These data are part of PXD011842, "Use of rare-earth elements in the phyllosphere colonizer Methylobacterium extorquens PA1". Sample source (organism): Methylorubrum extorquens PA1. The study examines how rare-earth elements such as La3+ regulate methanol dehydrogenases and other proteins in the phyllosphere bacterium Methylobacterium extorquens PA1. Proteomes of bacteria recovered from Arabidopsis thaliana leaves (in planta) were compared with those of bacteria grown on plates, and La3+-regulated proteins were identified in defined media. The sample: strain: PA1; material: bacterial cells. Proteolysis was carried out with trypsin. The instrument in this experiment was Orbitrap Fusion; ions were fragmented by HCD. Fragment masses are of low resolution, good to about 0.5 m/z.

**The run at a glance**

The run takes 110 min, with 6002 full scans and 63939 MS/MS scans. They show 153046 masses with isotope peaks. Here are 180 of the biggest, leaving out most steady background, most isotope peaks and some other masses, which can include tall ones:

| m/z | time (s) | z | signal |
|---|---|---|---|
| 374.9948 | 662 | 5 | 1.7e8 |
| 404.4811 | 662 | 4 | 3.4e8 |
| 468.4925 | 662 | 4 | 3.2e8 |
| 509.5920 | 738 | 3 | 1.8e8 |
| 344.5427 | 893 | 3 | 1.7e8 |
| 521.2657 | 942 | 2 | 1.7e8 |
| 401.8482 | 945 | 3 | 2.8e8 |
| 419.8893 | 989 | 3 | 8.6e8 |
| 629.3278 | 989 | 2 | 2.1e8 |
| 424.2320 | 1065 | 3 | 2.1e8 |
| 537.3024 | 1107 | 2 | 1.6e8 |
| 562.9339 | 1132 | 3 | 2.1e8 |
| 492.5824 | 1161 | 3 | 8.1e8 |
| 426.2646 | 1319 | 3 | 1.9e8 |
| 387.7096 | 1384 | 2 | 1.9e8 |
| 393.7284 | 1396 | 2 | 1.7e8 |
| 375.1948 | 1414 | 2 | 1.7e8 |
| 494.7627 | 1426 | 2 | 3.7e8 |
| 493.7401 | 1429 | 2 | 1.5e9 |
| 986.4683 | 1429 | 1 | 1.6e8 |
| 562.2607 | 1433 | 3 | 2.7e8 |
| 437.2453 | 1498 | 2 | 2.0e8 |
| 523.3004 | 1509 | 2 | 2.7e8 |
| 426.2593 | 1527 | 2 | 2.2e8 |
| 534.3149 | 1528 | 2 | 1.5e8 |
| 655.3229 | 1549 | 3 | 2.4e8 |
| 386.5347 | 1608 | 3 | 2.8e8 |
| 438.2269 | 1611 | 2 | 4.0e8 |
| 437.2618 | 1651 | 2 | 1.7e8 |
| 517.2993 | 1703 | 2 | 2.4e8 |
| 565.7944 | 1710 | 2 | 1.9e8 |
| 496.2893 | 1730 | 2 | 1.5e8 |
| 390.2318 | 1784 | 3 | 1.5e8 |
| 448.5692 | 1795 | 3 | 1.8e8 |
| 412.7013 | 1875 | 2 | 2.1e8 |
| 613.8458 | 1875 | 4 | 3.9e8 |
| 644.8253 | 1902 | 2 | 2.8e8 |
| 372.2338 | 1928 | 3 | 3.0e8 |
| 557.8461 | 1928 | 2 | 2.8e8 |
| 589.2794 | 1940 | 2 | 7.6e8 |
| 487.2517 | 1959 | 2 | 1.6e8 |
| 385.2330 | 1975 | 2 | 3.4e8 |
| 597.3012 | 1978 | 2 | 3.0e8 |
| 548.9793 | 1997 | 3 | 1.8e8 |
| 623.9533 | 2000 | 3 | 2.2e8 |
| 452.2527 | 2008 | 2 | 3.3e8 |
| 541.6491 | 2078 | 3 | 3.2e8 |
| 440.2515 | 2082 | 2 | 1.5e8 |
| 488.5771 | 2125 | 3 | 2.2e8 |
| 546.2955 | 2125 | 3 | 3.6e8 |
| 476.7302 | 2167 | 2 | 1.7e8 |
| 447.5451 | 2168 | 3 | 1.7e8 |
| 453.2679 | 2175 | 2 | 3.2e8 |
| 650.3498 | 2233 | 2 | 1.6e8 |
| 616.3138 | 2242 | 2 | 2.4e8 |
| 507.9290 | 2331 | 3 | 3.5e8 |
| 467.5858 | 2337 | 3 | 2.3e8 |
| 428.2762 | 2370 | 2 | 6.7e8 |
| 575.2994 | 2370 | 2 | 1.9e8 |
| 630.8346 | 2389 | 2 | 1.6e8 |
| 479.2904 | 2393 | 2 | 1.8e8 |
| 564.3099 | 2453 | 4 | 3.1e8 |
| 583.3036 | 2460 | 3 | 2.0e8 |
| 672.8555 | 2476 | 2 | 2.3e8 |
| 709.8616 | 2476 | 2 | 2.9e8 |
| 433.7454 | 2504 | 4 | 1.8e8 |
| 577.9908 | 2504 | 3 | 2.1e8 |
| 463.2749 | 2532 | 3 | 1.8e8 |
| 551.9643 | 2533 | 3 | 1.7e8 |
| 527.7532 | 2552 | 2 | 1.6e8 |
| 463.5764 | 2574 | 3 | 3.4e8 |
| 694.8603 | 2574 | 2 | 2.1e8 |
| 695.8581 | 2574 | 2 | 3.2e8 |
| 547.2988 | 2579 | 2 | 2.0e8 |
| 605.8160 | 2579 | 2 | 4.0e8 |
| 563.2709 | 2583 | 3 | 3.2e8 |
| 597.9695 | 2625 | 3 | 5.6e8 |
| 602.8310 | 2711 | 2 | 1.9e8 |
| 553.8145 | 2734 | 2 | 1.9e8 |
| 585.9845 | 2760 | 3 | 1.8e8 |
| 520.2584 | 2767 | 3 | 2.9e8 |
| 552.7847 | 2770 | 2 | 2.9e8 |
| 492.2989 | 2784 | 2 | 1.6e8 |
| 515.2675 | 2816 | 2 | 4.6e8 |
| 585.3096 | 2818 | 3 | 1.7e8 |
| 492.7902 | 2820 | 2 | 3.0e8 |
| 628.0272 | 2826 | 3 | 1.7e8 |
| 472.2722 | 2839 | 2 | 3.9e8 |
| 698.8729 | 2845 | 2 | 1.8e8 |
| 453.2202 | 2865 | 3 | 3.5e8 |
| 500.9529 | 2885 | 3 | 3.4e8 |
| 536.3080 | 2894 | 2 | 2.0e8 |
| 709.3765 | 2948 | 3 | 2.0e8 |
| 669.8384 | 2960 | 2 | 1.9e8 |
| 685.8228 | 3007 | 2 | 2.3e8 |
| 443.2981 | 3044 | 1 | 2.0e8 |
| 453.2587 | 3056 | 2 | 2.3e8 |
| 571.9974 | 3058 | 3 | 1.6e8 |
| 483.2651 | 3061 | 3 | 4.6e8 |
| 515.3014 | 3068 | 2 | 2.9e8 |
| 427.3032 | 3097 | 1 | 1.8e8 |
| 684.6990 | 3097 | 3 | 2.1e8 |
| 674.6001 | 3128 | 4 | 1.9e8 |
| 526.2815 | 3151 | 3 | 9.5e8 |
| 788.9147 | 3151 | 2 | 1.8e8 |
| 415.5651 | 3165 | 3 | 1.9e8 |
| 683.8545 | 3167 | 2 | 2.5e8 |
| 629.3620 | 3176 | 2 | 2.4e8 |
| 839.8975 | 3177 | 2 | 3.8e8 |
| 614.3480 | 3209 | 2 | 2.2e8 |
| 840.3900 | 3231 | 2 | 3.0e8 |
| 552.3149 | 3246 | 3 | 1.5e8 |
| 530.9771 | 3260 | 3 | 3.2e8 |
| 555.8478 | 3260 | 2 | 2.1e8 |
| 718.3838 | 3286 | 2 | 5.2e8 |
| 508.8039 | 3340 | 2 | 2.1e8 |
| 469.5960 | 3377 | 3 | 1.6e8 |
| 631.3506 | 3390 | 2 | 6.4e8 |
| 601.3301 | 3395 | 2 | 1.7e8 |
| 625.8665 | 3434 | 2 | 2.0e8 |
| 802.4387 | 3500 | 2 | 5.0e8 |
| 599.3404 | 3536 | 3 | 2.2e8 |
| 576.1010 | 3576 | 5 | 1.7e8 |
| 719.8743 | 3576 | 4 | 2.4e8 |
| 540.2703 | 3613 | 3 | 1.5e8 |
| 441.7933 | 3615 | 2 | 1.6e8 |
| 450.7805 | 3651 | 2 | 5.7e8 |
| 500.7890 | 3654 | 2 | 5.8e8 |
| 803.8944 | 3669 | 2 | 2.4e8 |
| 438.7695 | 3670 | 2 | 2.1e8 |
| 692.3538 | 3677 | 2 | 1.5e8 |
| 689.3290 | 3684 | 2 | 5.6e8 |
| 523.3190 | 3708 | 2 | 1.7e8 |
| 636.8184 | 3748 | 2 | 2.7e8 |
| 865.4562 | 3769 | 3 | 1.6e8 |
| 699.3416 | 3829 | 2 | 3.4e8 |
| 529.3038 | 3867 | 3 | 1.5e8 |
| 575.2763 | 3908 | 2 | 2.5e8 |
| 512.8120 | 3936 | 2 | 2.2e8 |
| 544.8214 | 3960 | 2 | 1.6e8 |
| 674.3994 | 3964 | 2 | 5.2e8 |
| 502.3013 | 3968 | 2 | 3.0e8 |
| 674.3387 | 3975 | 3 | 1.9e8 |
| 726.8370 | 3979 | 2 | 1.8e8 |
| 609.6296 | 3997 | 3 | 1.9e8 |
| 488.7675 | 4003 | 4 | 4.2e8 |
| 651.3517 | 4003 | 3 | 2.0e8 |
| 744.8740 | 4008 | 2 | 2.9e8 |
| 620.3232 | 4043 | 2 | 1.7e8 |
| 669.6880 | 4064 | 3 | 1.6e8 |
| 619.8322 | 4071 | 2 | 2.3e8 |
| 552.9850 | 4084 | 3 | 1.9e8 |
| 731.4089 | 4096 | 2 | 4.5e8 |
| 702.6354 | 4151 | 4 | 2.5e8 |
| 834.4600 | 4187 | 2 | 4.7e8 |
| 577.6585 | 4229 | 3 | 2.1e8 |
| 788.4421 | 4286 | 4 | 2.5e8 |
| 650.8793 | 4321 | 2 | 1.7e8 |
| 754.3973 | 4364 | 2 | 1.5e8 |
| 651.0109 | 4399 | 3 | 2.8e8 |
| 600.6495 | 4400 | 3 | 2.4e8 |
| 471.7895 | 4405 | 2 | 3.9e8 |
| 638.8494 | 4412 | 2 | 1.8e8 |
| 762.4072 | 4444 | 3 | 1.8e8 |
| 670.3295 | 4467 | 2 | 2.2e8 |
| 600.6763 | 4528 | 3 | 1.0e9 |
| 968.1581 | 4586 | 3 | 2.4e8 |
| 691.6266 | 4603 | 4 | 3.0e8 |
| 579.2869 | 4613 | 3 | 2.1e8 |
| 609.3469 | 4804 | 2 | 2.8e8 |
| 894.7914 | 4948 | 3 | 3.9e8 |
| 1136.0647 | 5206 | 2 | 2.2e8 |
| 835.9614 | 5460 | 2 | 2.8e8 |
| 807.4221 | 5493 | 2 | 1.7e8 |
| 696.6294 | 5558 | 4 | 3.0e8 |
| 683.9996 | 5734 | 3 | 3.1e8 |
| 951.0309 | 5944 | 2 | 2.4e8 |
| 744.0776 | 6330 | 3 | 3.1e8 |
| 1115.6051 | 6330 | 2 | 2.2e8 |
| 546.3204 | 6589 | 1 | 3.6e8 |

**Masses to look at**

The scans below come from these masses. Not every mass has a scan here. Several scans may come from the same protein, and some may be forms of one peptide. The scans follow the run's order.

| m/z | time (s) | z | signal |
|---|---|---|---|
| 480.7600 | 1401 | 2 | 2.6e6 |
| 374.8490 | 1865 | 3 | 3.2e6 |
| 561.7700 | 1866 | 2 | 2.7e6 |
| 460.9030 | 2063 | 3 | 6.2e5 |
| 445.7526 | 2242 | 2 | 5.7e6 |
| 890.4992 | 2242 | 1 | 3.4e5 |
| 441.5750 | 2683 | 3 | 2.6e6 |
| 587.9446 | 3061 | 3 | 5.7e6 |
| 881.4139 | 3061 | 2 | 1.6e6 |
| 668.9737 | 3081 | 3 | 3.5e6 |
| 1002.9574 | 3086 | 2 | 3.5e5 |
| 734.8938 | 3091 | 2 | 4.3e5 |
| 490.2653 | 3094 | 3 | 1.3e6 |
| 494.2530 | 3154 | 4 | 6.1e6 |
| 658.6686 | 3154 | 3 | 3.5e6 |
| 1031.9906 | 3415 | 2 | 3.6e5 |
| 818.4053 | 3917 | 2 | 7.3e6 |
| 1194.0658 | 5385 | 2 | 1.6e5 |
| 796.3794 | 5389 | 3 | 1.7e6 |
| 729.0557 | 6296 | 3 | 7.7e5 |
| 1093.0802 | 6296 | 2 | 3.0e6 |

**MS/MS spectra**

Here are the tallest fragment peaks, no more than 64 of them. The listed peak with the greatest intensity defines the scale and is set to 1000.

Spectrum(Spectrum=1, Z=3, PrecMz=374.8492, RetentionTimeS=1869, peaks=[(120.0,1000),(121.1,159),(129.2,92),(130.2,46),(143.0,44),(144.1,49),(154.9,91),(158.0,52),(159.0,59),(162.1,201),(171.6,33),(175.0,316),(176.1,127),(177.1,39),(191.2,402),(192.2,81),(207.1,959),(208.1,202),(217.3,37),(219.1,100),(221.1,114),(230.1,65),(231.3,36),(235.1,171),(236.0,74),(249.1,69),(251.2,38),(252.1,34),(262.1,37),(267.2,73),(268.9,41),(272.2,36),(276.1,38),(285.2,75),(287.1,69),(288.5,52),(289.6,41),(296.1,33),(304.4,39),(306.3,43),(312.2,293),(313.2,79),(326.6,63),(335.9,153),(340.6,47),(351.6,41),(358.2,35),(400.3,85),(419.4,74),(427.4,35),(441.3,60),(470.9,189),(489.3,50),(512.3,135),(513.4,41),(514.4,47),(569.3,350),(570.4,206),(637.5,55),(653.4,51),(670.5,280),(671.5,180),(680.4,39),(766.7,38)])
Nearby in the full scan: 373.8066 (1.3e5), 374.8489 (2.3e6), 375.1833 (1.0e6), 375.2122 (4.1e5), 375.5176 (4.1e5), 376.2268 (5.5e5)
First choice: SFAFTGAEHR
Confidence in the match: 99%
Protein: Methionine--tRNA ligase (metG, A0A2N9AL13, Methylorubrum extorquens)
Fragment ions:
120.0	immonium F
175.0	y1
207.1	a2
221.1	y3²⁺
235.1	b2
285.2	y5²⁺
312.2	y2
335.9	y6²⁺
400.3	y7-H2O²⁺
441.3	y3
512.3	y4
513.4	y4+i
569.3	y5
670.5	y6

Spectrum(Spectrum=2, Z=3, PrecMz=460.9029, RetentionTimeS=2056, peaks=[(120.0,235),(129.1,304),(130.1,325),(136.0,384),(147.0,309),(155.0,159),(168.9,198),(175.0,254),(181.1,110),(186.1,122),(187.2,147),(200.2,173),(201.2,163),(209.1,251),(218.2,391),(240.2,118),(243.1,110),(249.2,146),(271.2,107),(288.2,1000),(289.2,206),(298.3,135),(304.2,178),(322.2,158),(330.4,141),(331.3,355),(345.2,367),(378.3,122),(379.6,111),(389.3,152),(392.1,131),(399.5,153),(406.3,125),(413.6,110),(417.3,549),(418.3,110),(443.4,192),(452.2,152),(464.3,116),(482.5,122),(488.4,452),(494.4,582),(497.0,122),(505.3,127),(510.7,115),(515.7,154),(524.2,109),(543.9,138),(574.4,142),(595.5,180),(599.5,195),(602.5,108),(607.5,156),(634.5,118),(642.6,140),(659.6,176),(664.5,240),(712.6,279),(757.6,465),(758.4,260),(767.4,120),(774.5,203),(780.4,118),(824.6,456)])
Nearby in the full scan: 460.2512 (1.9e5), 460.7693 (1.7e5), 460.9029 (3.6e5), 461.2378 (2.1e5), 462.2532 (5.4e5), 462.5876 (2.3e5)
First choice: RMEANGDIYLAK
Confidence in the match: 99%
Protein: Methionine--tRNA ligase (metG, A0A2N9AL13, Methylorubrum extorquens)
Fragment ions:
129.1	a1 or y1-H2O
136.0	immonium Y
147.0	y1
218.2	y2
271.2	b2-NH3
288.2	b2
330.4	b6²⁺
331.3	y3
389.3	a3
417.3	b3
418.3	b3+i
488.4	b4
494.4	y4
602.5	b5
607.5	y5
774.5	b7

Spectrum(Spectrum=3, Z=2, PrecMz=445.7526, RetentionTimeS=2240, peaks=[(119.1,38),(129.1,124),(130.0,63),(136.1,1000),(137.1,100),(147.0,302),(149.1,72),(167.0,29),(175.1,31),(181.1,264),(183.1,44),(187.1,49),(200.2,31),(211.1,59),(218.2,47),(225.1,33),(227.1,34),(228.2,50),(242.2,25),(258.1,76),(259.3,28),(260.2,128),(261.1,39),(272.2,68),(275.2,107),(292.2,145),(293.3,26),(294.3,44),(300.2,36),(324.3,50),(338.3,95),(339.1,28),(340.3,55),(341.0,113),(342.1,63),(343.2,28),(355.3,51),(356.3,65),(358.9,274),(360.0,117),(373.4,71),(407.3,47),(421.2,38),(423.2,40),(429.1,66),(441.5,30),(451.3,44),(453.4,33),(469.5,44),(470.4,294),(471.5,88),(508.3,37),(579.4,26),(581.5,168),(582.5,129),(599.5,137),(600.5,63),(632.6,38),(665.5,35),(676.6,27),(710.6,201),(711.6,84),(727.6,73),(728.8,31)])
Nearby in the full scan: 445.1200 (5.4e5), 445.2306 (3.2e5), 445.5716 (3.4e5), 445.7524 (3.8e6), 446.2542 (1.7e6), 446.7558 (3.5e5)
First choice: YQEPLLK
Confidence in the match: 99%
Protein: Methionine--tRNA ligase (metG, A0A2N9AL13, Methylorubrum extorquens)
Fragment ions:
129.1	y1-H2O
147.0	y1
242.2	y2-H2O
260.2	y2
275.2	b2-NH3
292.2	b2
373.4	y3
421.2	b3
453.4	y4-NH3
470.4	y4
471.5	y4+i
581.5	y5-H2O
599.5	y5
600.5	y5+i
710.6	y6-NH3
711.6	y6-NH3+i

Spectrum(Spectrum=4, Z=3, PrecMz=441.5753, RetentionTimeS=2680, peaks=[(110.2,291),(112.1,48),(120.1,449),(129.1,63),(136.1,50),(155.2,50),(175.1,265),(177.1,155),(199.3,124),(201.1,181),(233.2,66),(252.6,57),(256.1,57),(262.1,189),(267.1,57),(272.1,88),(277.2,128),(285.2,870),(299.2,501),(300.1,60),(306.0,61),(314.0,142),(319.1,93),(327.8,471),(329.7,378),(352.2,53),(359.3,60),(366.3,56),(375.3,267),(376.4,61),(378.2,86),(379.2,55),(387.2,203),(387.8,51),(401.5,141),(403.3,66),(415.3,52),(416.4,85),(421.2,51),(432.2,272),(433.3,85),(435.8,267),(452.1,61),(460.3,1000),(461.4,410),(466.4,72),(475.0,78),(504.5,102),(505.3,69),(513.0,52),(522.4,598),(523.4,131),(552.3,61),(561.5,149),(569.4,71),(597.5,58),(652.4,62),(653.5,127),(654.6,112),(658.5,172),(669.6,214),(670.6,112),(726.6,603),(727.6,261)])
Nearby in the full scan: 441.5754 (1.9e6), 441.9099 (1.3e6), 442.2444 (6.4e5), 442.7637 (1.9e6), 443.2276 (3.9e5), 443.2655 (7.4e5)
First choice: RVFGHGFFLSR
Confidence in the match: 99%
Protein: Methionine--tRNA ligase (metG, A0A2N9AL13, Methylorubrum extorquens)
Fragment ions:
110.2	immonium H
120.1	immonium F
175.1	y1
256.1	b2
262.1	y2
299.2	b5²⁺
327.8	b6²⁺
375.3	y3
376.4	y3+i
401.5	b7²⁺
403.3	b3
435.8	precursor-H2O³⁺
460.3	b4
461.4	b4+i
475.0	b8²⁺
504.5	y4-H2O
522.4	y4
523.4	y4+i
597.5	b5
669.6	y5
670.6	y5+i
726.6	y6
727.6	y6+i

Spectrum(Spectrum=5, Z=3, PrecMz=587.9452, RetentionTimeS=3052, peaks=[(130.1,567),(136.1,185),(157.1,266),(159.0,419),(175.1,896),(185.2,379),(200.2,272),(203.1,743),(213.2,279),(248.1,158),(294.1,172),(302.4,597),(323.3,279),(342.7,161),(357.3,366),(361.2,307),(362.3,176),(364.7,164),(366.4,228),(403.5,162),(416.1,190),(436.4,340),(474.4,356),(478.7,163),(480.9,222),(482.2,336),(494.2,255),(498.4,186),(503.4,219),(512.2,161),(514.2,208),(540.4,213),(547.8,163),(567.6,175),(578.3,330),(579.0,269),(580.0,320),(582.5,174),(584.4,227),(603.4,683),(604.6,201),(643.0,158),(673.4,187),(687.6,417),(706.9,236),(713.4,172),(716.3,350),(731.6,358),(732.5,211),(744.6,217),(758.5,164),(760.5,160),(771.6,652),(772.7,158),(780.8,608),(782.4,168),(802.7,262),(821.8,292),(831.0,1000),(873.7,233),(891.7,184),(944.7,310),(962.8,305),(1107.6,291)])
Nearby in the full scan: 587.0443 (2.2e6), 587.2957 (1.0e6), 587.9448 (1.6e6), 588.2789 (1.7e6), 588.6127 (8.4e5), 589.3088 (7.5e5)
First choice: TTEADHYAAAQELWR
Confidence in the match: 99%
Protein: Methionine--tRNA ligase (metG, A0A2N9AL13, Methylorubrum extorquens)
Fragment ions:
136.1	immonium Y
157.1	y1-H2O
159.0	immonium W
175.1	y1 or a2
185.2	b2-H2O
203.1	b2
302.4	y4²⁺
361.2	y2
366.4	y5²⁺
436.4	b8-H2O²⁺
474.4	y3
480.9	b9²⁺
603.4	y4
604.6	y4+i
713.4	y5-H2O
716.3	y12²⁺
731.6	y5
732.5	y5+i
780.8	y13²⁺
802.7	y6
831.0	y14²⁺
873.7	y7
944.7	y8
1107.6	y9

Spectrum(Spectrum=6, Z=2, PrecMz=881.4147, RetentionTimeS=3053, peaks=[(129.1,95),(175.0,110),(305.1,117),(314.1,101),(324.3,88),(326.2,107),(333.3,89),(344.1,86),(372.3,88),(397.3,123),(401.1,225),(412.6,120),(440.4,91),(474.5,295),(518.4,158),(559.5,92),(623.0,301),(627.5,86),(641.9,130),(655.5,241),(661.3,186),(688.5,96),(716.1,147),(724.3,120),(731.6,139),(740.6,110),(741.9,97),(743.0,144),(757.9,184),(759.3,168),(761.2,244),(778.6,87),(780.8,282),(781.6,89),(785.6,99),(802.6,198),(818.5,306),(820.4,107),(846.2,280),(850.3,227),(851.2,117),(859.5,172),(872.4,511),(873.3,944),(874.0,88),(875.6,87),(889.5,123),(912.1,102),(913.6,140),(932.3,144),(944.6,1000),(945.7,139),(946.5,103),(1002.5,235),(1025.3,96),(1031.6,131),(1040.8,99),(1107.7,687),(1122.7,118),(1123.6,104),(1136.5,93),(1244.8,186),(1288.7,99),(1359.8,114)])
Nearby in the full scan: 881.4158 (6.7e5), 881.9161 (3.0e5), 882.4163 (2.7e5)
Same neutral mass as scan 5, at another charge and at about the same time. The peaks in common include that scan's y3, y5, y6, y8, y9, y12²⁺ and y13²⁺.
First choice: TTEADHYAAAQELWR
Confidence in the match: 99%
Protein: Methionine--tRNA ligase (metG, A0A2N9AL13, Methylorubrum extorquens)
Fragment ions:
474.5	y3
518.4	b5
623.0	y10²⁺
627.5	a6
655.5	b6
716.1	y12²⁺
731.6	y5
780.8	y13²⁺
802.6	y6
818.5	b7
872.4	precursor-H2O²⁺
889.5	b8
944.6	y8
945.7	y8+i
1031.6	b10
1107.7	y9
1244.8	y10
1288.7	b12
1359.8	y11

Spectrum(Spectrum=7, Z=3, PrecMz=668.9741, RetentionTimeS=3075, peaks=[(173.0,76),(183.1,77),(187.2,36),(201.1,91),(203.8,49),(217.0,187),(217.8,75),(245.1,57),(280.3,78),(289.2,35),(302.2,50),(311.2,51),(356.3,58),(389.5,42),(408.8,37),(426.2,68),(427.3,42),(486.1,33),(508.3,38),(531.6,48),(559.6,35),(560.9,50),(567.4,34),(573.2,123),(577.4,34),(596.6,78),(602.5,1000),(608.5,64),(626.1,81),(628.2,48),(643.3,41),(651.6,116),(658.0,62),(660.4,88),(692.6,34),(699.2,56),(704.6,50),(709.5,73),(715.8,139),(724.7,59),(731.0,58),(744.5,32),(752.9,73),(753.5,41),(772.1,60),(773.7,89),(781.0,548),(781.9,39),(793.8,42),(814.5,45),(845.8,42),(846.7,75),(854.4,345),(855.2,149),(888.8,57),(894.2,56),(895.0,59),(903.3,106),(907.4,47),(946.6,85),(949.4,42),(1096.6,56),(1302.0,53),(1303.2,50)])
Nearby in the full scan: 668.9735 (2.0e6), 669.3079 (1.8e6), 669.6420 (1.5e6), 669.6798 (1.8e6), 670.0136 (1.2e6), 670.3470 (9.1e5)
First choice: EAPFGSDGNYDHEAIINR
Confidence in the match: 90%
Protein: Methionine--tRNA ligase (metG, A0A2N9AL13, Methylorubrum extorquens)
Fragment ions:
183.1	b2-H2O
201.1	b2
289.2	y2
577.4	b11²⁺
602.5	y16³⁺
626.1	y17³⁺
651.6	y11²⁺
781.0	y14²⁺
854.4	y15²⁺
903.3	y16²⁺
949.4	y8-H2O

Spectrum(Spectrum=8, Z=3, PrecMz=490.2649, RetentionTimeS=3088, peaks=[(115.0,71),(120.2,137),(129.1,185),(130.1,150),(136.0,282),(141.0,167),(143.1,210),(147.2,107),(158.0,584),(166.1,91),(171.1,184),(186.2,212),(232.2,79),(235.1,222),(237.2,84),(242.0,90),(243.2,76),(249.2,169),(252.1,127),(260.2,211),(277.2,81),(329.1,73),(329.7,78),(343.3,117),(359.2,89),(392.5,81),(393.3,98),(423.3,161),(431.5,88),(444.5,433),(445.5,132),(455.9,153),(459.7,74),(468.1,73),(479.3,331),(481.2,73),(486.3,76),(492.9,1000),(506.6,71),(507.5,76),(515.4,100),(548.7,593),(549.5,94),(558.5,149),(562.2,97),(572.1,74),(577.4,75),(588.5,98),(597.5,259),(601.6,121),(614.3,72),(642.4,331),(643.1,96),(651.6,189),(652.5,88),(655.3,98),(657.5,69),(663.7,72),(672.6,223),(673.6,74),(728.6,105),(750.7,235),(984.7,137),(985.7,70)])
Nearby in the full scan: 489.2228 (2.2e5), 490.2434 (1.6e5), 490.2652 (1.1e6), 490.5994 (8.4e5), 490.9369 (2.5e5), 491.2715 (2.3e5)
First choice: NAGIEPHVVEYLK
Confidence in the match: 99%
Protein: Arsenate reductase (BK022_22325, A0A1S1P166, Methylorubrum extorquens)
Fragment ions:
129.1	y1-H2O
136.0	immonium Y
147.2	y1
158.0	a2
186.2	b2
260.2	y2
329.1	y8³⁺
423.3	y3
444.5	y7²⁺
459.7	b9²⁺
492.9	y8²⁺
548.7	y9-H2O²⁺
614.3	y10²⁺
642.4	y11²⁺
651.6	y5
652.5	y5+i
750.7	y6
984.7	y8
985.7	y8+i

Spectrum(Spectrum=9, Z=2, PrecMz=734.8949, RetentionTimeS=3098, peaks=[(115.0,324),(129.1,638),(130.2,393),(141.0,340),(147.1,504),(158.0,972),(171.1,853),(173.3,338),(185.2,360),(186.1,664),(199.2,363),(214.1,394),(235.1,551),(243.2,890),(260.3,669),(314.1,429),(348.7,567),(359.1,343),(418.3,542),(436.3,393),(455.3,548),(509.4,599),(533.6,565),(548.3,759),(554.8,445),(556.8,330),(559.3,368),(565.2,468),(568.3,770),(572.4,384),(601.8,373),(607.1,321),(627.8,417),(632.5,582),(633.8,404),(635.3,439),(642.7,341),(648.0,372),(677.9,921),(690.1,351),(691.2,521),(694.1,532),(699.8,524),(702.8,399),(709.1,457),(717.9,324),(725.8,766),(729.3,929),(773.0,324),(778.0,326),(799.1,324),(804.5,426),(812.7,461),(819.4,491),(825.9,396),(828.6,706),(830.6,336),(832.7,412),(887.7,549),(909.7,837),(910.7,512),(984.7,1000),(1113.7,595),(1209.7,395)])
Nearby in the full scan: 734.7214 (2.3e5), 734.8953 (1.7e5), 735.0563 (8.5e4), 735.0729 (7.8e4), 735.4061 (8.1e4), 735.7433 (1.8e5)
The same neutral mass as scan 8, in a different charge state and at about the same time. Recurring here: that scan's b2, y1, y2 and y8.
First choice: NAGIEPHVVEYLK
Confidence in the match: 99%
Protein: Arsenate reductase (BK022_22325, A0A1S1P166, Methylorubrum extorquens)
Fragment ions:
129.1	y1-H2O
147.1	y1
186.1	b2
243.2	b3
260.3	y2
677.9	y12²⁺
725.8	precursor-H2O²⁺
887.7	y7
984.7	y8
1113.7	y9
1209.7	b11

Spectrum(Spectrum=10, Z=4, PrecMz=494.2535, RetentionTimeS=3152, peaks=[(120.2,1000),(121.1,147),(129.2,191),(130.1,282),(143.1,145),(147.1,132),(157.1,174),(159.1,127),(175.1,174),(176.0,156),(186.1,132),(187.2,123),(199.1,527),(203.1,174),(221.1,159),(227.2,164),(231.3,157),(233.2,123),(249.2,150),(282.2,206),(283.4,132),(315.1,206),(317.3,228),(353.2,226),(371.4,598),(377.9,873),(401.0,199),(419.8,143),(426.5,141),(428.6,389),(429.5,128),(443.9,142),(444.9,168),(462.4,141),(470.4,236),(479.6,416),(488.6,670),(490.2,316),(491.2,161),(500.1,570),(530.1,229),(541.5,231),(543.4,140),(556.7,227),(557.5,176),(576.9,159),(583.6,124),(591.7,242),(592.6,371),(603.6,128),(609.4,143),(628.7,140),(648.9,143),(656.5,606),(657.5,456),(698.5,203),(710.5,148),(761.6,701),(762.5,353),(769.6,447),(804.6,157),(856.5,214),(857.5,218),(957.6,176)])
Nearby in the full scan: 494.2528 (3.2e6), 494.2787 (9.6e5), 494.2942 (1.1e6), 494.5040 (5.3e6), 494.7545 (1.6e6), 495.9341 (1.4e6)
First choice: LDGRDVLFTTGTDEHGLK
Confidence in the match: 99%
Protein: Methionine--tRNA ligase (metG, A0A2N9AL13, Methylorubrum extorquens)
Fragment ions:
120.2	immonium F
129.2	y1-H2O
147.1	y1
317.3	y3
479.6	y9²⁺
490.2	precursor-H2O⁴⁺
530.1	y10²⁺
557.5	b5
583.6	y5
603.6	y11²⁺
656.5	b6
698.5	y6
769.6	b7
856.5	y8
957.6	y9

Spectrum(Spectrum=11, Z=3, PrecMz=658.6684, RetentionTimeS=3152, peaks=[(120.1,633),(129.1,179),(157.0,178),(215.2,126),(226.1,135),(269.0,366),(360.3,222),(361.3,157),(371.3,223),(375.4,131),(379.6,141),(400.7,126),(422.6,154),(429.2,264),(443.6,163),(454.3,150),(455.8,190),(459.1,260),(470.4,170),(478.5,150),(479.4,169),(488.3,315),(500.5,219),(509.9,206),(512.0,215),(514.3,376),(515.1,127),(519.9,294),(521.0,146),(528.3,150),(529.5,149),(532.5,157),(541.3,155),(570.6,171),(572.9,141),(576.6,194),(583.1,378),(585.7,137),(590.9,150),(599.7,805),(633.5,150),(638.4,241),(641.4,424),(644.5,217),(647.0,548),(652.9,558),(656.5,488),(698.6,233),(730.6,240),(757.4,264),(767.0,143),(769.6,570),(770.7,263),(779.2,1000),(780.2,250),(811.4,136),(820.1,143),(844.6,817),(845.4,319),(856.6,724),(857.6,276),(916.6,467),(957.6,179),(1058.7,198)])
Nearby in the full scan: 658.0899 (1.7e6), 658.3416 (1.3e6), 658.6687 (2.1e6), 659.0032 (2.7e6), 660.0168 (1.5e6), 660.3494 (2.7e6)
Same neutral mass as scan 10, at another charge and at about the same time. Shared peaks include that scan's b6, b7, y6, y8, y9 and y9²⁺.
First choice: LDGRDVLFTTGTDEHGLK
Confidence in the match: 99%
Protein: Methionine--tRNA ligase (metG, A0A2N9AL13, Methylorubrum extorquens)
Fragment ions:
120.1	immonium F
454.3	y4
459.1	b8²⁺
479.4	y9²⁺
500.5	b9-H2O²⁺
512.0	y14³⁺
583.1	y16³⁺
638.4	b6-H2O
652.9	precursor-H2O³⁺
656.5	b6
698.6	y6
767.0	y14²⁺
769.6	b7
770.7	b7+i
856.6	y8
857.6	y8+i
916.6	b8
957.6	y9
1058.7	y10

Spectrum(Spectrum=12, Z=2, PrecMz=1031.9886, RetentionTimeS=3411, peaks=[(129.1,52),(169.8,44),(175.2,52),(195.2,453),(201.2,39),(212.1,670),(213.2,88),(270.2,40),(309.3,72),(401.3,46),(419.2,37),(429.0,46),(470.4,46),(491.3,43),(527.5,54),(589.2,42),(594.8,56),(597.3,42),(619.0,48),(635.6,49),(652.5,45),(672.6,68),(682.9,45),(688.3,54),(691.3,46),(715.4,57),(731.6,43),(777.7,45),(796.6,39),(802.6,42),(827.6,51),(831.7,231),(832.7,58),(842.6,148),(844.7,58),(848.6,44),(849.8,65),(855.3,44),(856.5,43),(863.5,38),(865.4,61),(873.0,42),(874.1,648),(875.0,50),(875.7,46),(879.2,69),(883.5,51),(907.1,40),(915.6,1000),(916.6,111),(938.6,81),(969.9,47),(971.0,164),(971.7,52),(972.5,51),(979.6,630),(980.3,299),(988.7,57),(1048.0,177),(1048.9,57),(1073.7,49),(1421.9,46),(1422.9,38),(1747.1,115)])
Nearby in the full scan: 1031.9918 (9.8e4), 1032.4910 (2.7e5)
First choice: no reliable match

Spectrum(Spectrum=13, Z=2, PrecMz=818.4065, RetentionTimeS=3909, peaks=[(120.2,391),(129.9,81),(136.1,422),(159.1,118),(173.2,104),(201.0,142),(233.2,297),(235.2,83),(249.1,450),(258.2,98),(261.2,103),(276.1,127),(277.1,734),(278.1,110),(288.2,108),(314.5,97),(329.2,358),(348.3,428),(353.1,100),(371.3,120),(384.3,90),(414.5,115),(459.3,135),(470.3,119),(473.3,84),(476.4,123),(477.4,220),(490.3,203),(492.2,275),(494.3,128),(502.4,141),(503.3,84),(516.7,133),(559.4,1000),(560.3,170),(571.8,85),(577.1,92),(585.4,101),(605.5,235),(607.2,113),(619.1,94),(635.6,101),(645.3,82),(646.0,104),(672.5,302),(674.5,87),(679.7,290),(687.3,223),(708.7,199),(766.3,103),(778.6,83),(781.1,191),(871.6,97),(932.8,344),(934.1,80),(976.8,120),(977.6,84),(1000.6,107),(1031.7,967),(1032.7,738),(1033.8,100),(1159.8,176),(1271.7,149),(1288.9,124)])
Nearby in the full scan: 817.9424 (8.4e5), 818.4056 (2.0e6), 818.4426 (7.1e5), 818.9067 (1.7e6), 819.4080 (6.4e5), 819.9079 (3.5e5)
First choice: LYAEQPDFLGPETR
Confidence in the match: 99%
Protein: Methionine--tRNA ligase (metG, A0A2N9AL13, Methylorubrum extorquens)
Fragment ions:
120.2	immonium F
136.1	immonium Y
277.1	b2
348.3	b3
459.3	b4-H2O
477.4	b4
502.4	y4
559.4	y5
560.3	y5+i
605.5	b5
672.5	y6
674.5	a6
1031.7	y9
1032.7	y9+i
1159.8	y10
1271.7	y11-NH3

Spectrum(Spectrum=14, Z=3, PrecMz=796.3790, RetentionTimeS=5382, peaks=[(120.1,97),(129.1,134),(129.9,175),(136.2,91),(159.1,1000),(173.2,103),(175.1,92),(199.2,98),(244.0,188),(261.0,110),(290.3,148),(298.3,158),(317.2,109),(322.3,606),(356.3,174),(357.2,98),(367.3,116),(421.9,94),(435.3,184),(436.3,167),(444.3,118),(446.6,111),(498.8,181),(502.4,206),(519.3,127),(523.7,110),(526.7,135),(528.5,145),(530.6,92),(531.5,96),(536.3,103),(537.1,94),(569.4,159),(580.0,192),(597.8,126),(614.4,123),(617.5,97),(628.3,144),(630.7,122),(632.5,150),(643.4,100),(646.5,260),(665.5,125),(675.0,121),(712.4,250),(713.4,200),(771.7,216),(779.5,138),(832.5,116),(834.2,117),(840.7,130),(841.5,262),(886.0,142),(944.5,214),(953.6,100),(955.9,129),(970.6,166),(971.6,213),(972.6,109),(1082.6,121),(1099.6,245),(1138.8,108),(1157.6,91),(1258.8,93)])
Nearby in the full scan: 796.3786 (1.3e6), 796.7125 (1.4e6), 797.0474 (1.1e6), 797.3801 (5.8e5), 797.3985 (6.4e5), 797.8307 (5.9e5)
First choice: SIKTDTPVEWMEEENYLFR
Confidence in the match: 99%
Protein: Methionine--tRNA ligase (metG, A0A2N9AL13, Methylorubrum extorquens)
Fragment ions:
120.1	immonium F
136.2	immonium Y
159.1	immonium W
173.2	a2
175.1	y1
322.3	y2
435.3	y3
646.5	b6
712.4	y5
841.5	y6
953.6	b9-H2O or y7-NH3
970.6	y7
971.6	b9
972.6	b9+i
1099.6	y8
1157.6	b10

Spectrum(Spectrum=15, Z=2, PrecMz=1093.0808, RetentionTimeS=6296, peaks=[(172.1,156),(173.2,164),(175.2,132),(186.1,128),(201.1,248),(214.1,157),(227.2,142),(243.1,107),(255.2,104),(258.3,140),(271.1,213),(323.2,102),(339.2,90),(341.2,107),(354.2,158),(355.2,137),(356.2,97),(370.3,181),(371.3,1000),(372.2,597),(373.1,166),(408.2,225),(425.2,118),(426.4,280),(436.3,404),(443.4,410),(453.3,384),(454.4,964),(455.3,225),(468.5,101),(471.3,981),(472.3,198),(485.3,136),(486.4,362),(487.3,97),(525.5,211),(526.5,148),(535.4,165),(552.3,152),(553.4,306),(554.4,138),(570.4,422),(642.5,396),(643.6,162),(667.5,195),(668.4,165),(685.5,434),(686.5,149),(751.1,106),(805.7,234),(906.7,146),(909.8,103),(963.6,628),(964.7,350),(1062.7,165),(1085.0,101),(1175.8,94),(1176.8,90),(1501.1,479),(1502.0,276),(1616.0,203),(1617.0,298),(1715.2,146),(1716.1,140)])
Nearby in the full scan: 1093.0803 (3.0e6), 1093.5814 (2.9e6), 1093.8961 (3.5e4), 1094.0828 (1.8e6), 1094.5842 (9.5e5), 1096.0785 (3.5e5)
First choice: SLGNVVDPLDLVGTYGVDPVR
Confidence in the match: 99%
Protein: Methionine--tRNA ligase (metG, A0A2N9AL13, Methylorubrum extorquens)
Fragment ions:
173.2	a2
175.2	y1
201.1	b2
258.3	b3
354.2	b4-H2O
371.3	y3
443.4	a5
453.3	b5-H2O
454.4	b5-NH3
455.3	b5-NH3+i
471.3	b5
472.3	b5+i
486.4	y4
487.3	y4+i
552.3	b6-H2O
553.4	b6-NH3
554.4	b6-NH3+i
570.4	b6
642.5	y6
643.6	y6+i
667.5	b7-H2O
685.5	b7
686.5	b7+i
751.1	y14²⁺
805.7	y7
906.7	y8
963.6	y9
964.7	y9+i
1062.7	y10
1175.8	y11
1501.1	y14
1502.0	y14+i
1616.0	y15
1715.2	y16
1716.1	y16+i

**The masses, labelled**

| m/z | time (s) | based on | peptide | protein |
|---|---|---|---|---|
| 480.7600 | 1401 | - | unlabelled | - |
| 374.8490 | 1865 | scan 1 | SFAFTGAEHR | metG |
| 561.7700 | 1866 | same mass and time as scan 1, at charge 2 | SFAFTGAEHR | metG |
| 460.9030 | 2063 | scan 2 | RMEANGDIYLAK | metG |
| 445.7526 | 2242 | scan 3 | YQEPLLK | metG |
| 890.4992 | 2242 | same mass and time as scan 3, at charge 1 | YQEPLLK | metG |
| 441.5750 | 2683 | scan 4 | RVFGHGFFLSR | metG |
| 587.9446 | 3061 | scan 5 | TTEADHYAAAQELWR | metG |
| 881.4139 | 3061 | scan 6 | TTEADHYAAAQELWR | metG |
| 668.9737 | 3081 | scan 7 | EAPFGSDGNYDHEAIINR | metG |
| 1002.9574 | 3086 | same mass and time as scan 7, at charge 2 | EAPFGSDGNYDHEAIINR | metG |
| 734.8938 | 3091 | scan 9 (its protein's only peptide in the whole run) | NAGIEPHVVEYLK | Arsenate reductase (A0A1S1P166) (rests on one peptide) |
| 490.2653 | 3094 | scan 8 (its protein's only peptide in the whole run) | NAGIEPHVVEYLK | Arsenate reductase (A0A1S1P166) (rests on one peptide) |
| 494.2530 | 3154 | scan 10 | LDGRDVLFTTGTDEHGLK | metG |
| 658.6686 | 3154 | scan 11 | LDGRDVLFTTGTDEHGLK | metG |
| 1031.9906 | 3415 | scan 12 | unlabelled | - |
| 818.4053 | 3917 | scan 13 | LYAEQPDFLGPETR | metG |
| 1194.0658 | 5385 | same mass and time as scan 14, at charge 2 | SIKTDTPVEWMEEENYLFR | metG |
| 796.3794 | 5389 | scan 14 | SIKTDTPVEWMEEENYLFR | metG |
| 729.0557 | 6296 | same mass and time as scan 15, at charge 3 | SLGNVVDPLDLVGTYGVDPVR | metG |
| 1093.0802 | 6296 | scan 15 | SLGNVVDPLDLVGTYGVDPVR | metG |

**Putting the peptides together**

- Scans 1, 2, 3, 4, 5, 6, 7, 10, 11, 13, 14 and 15: 10 peptides of Methionine--tRNA ligase (metG, A0A2N9AL13, Methylorubrum extorquens). These scans cover residues 44-61, 101-127, 155-173, 177-197, 293-303, 310-330, 336-353 and 489-498 of its 522 residues.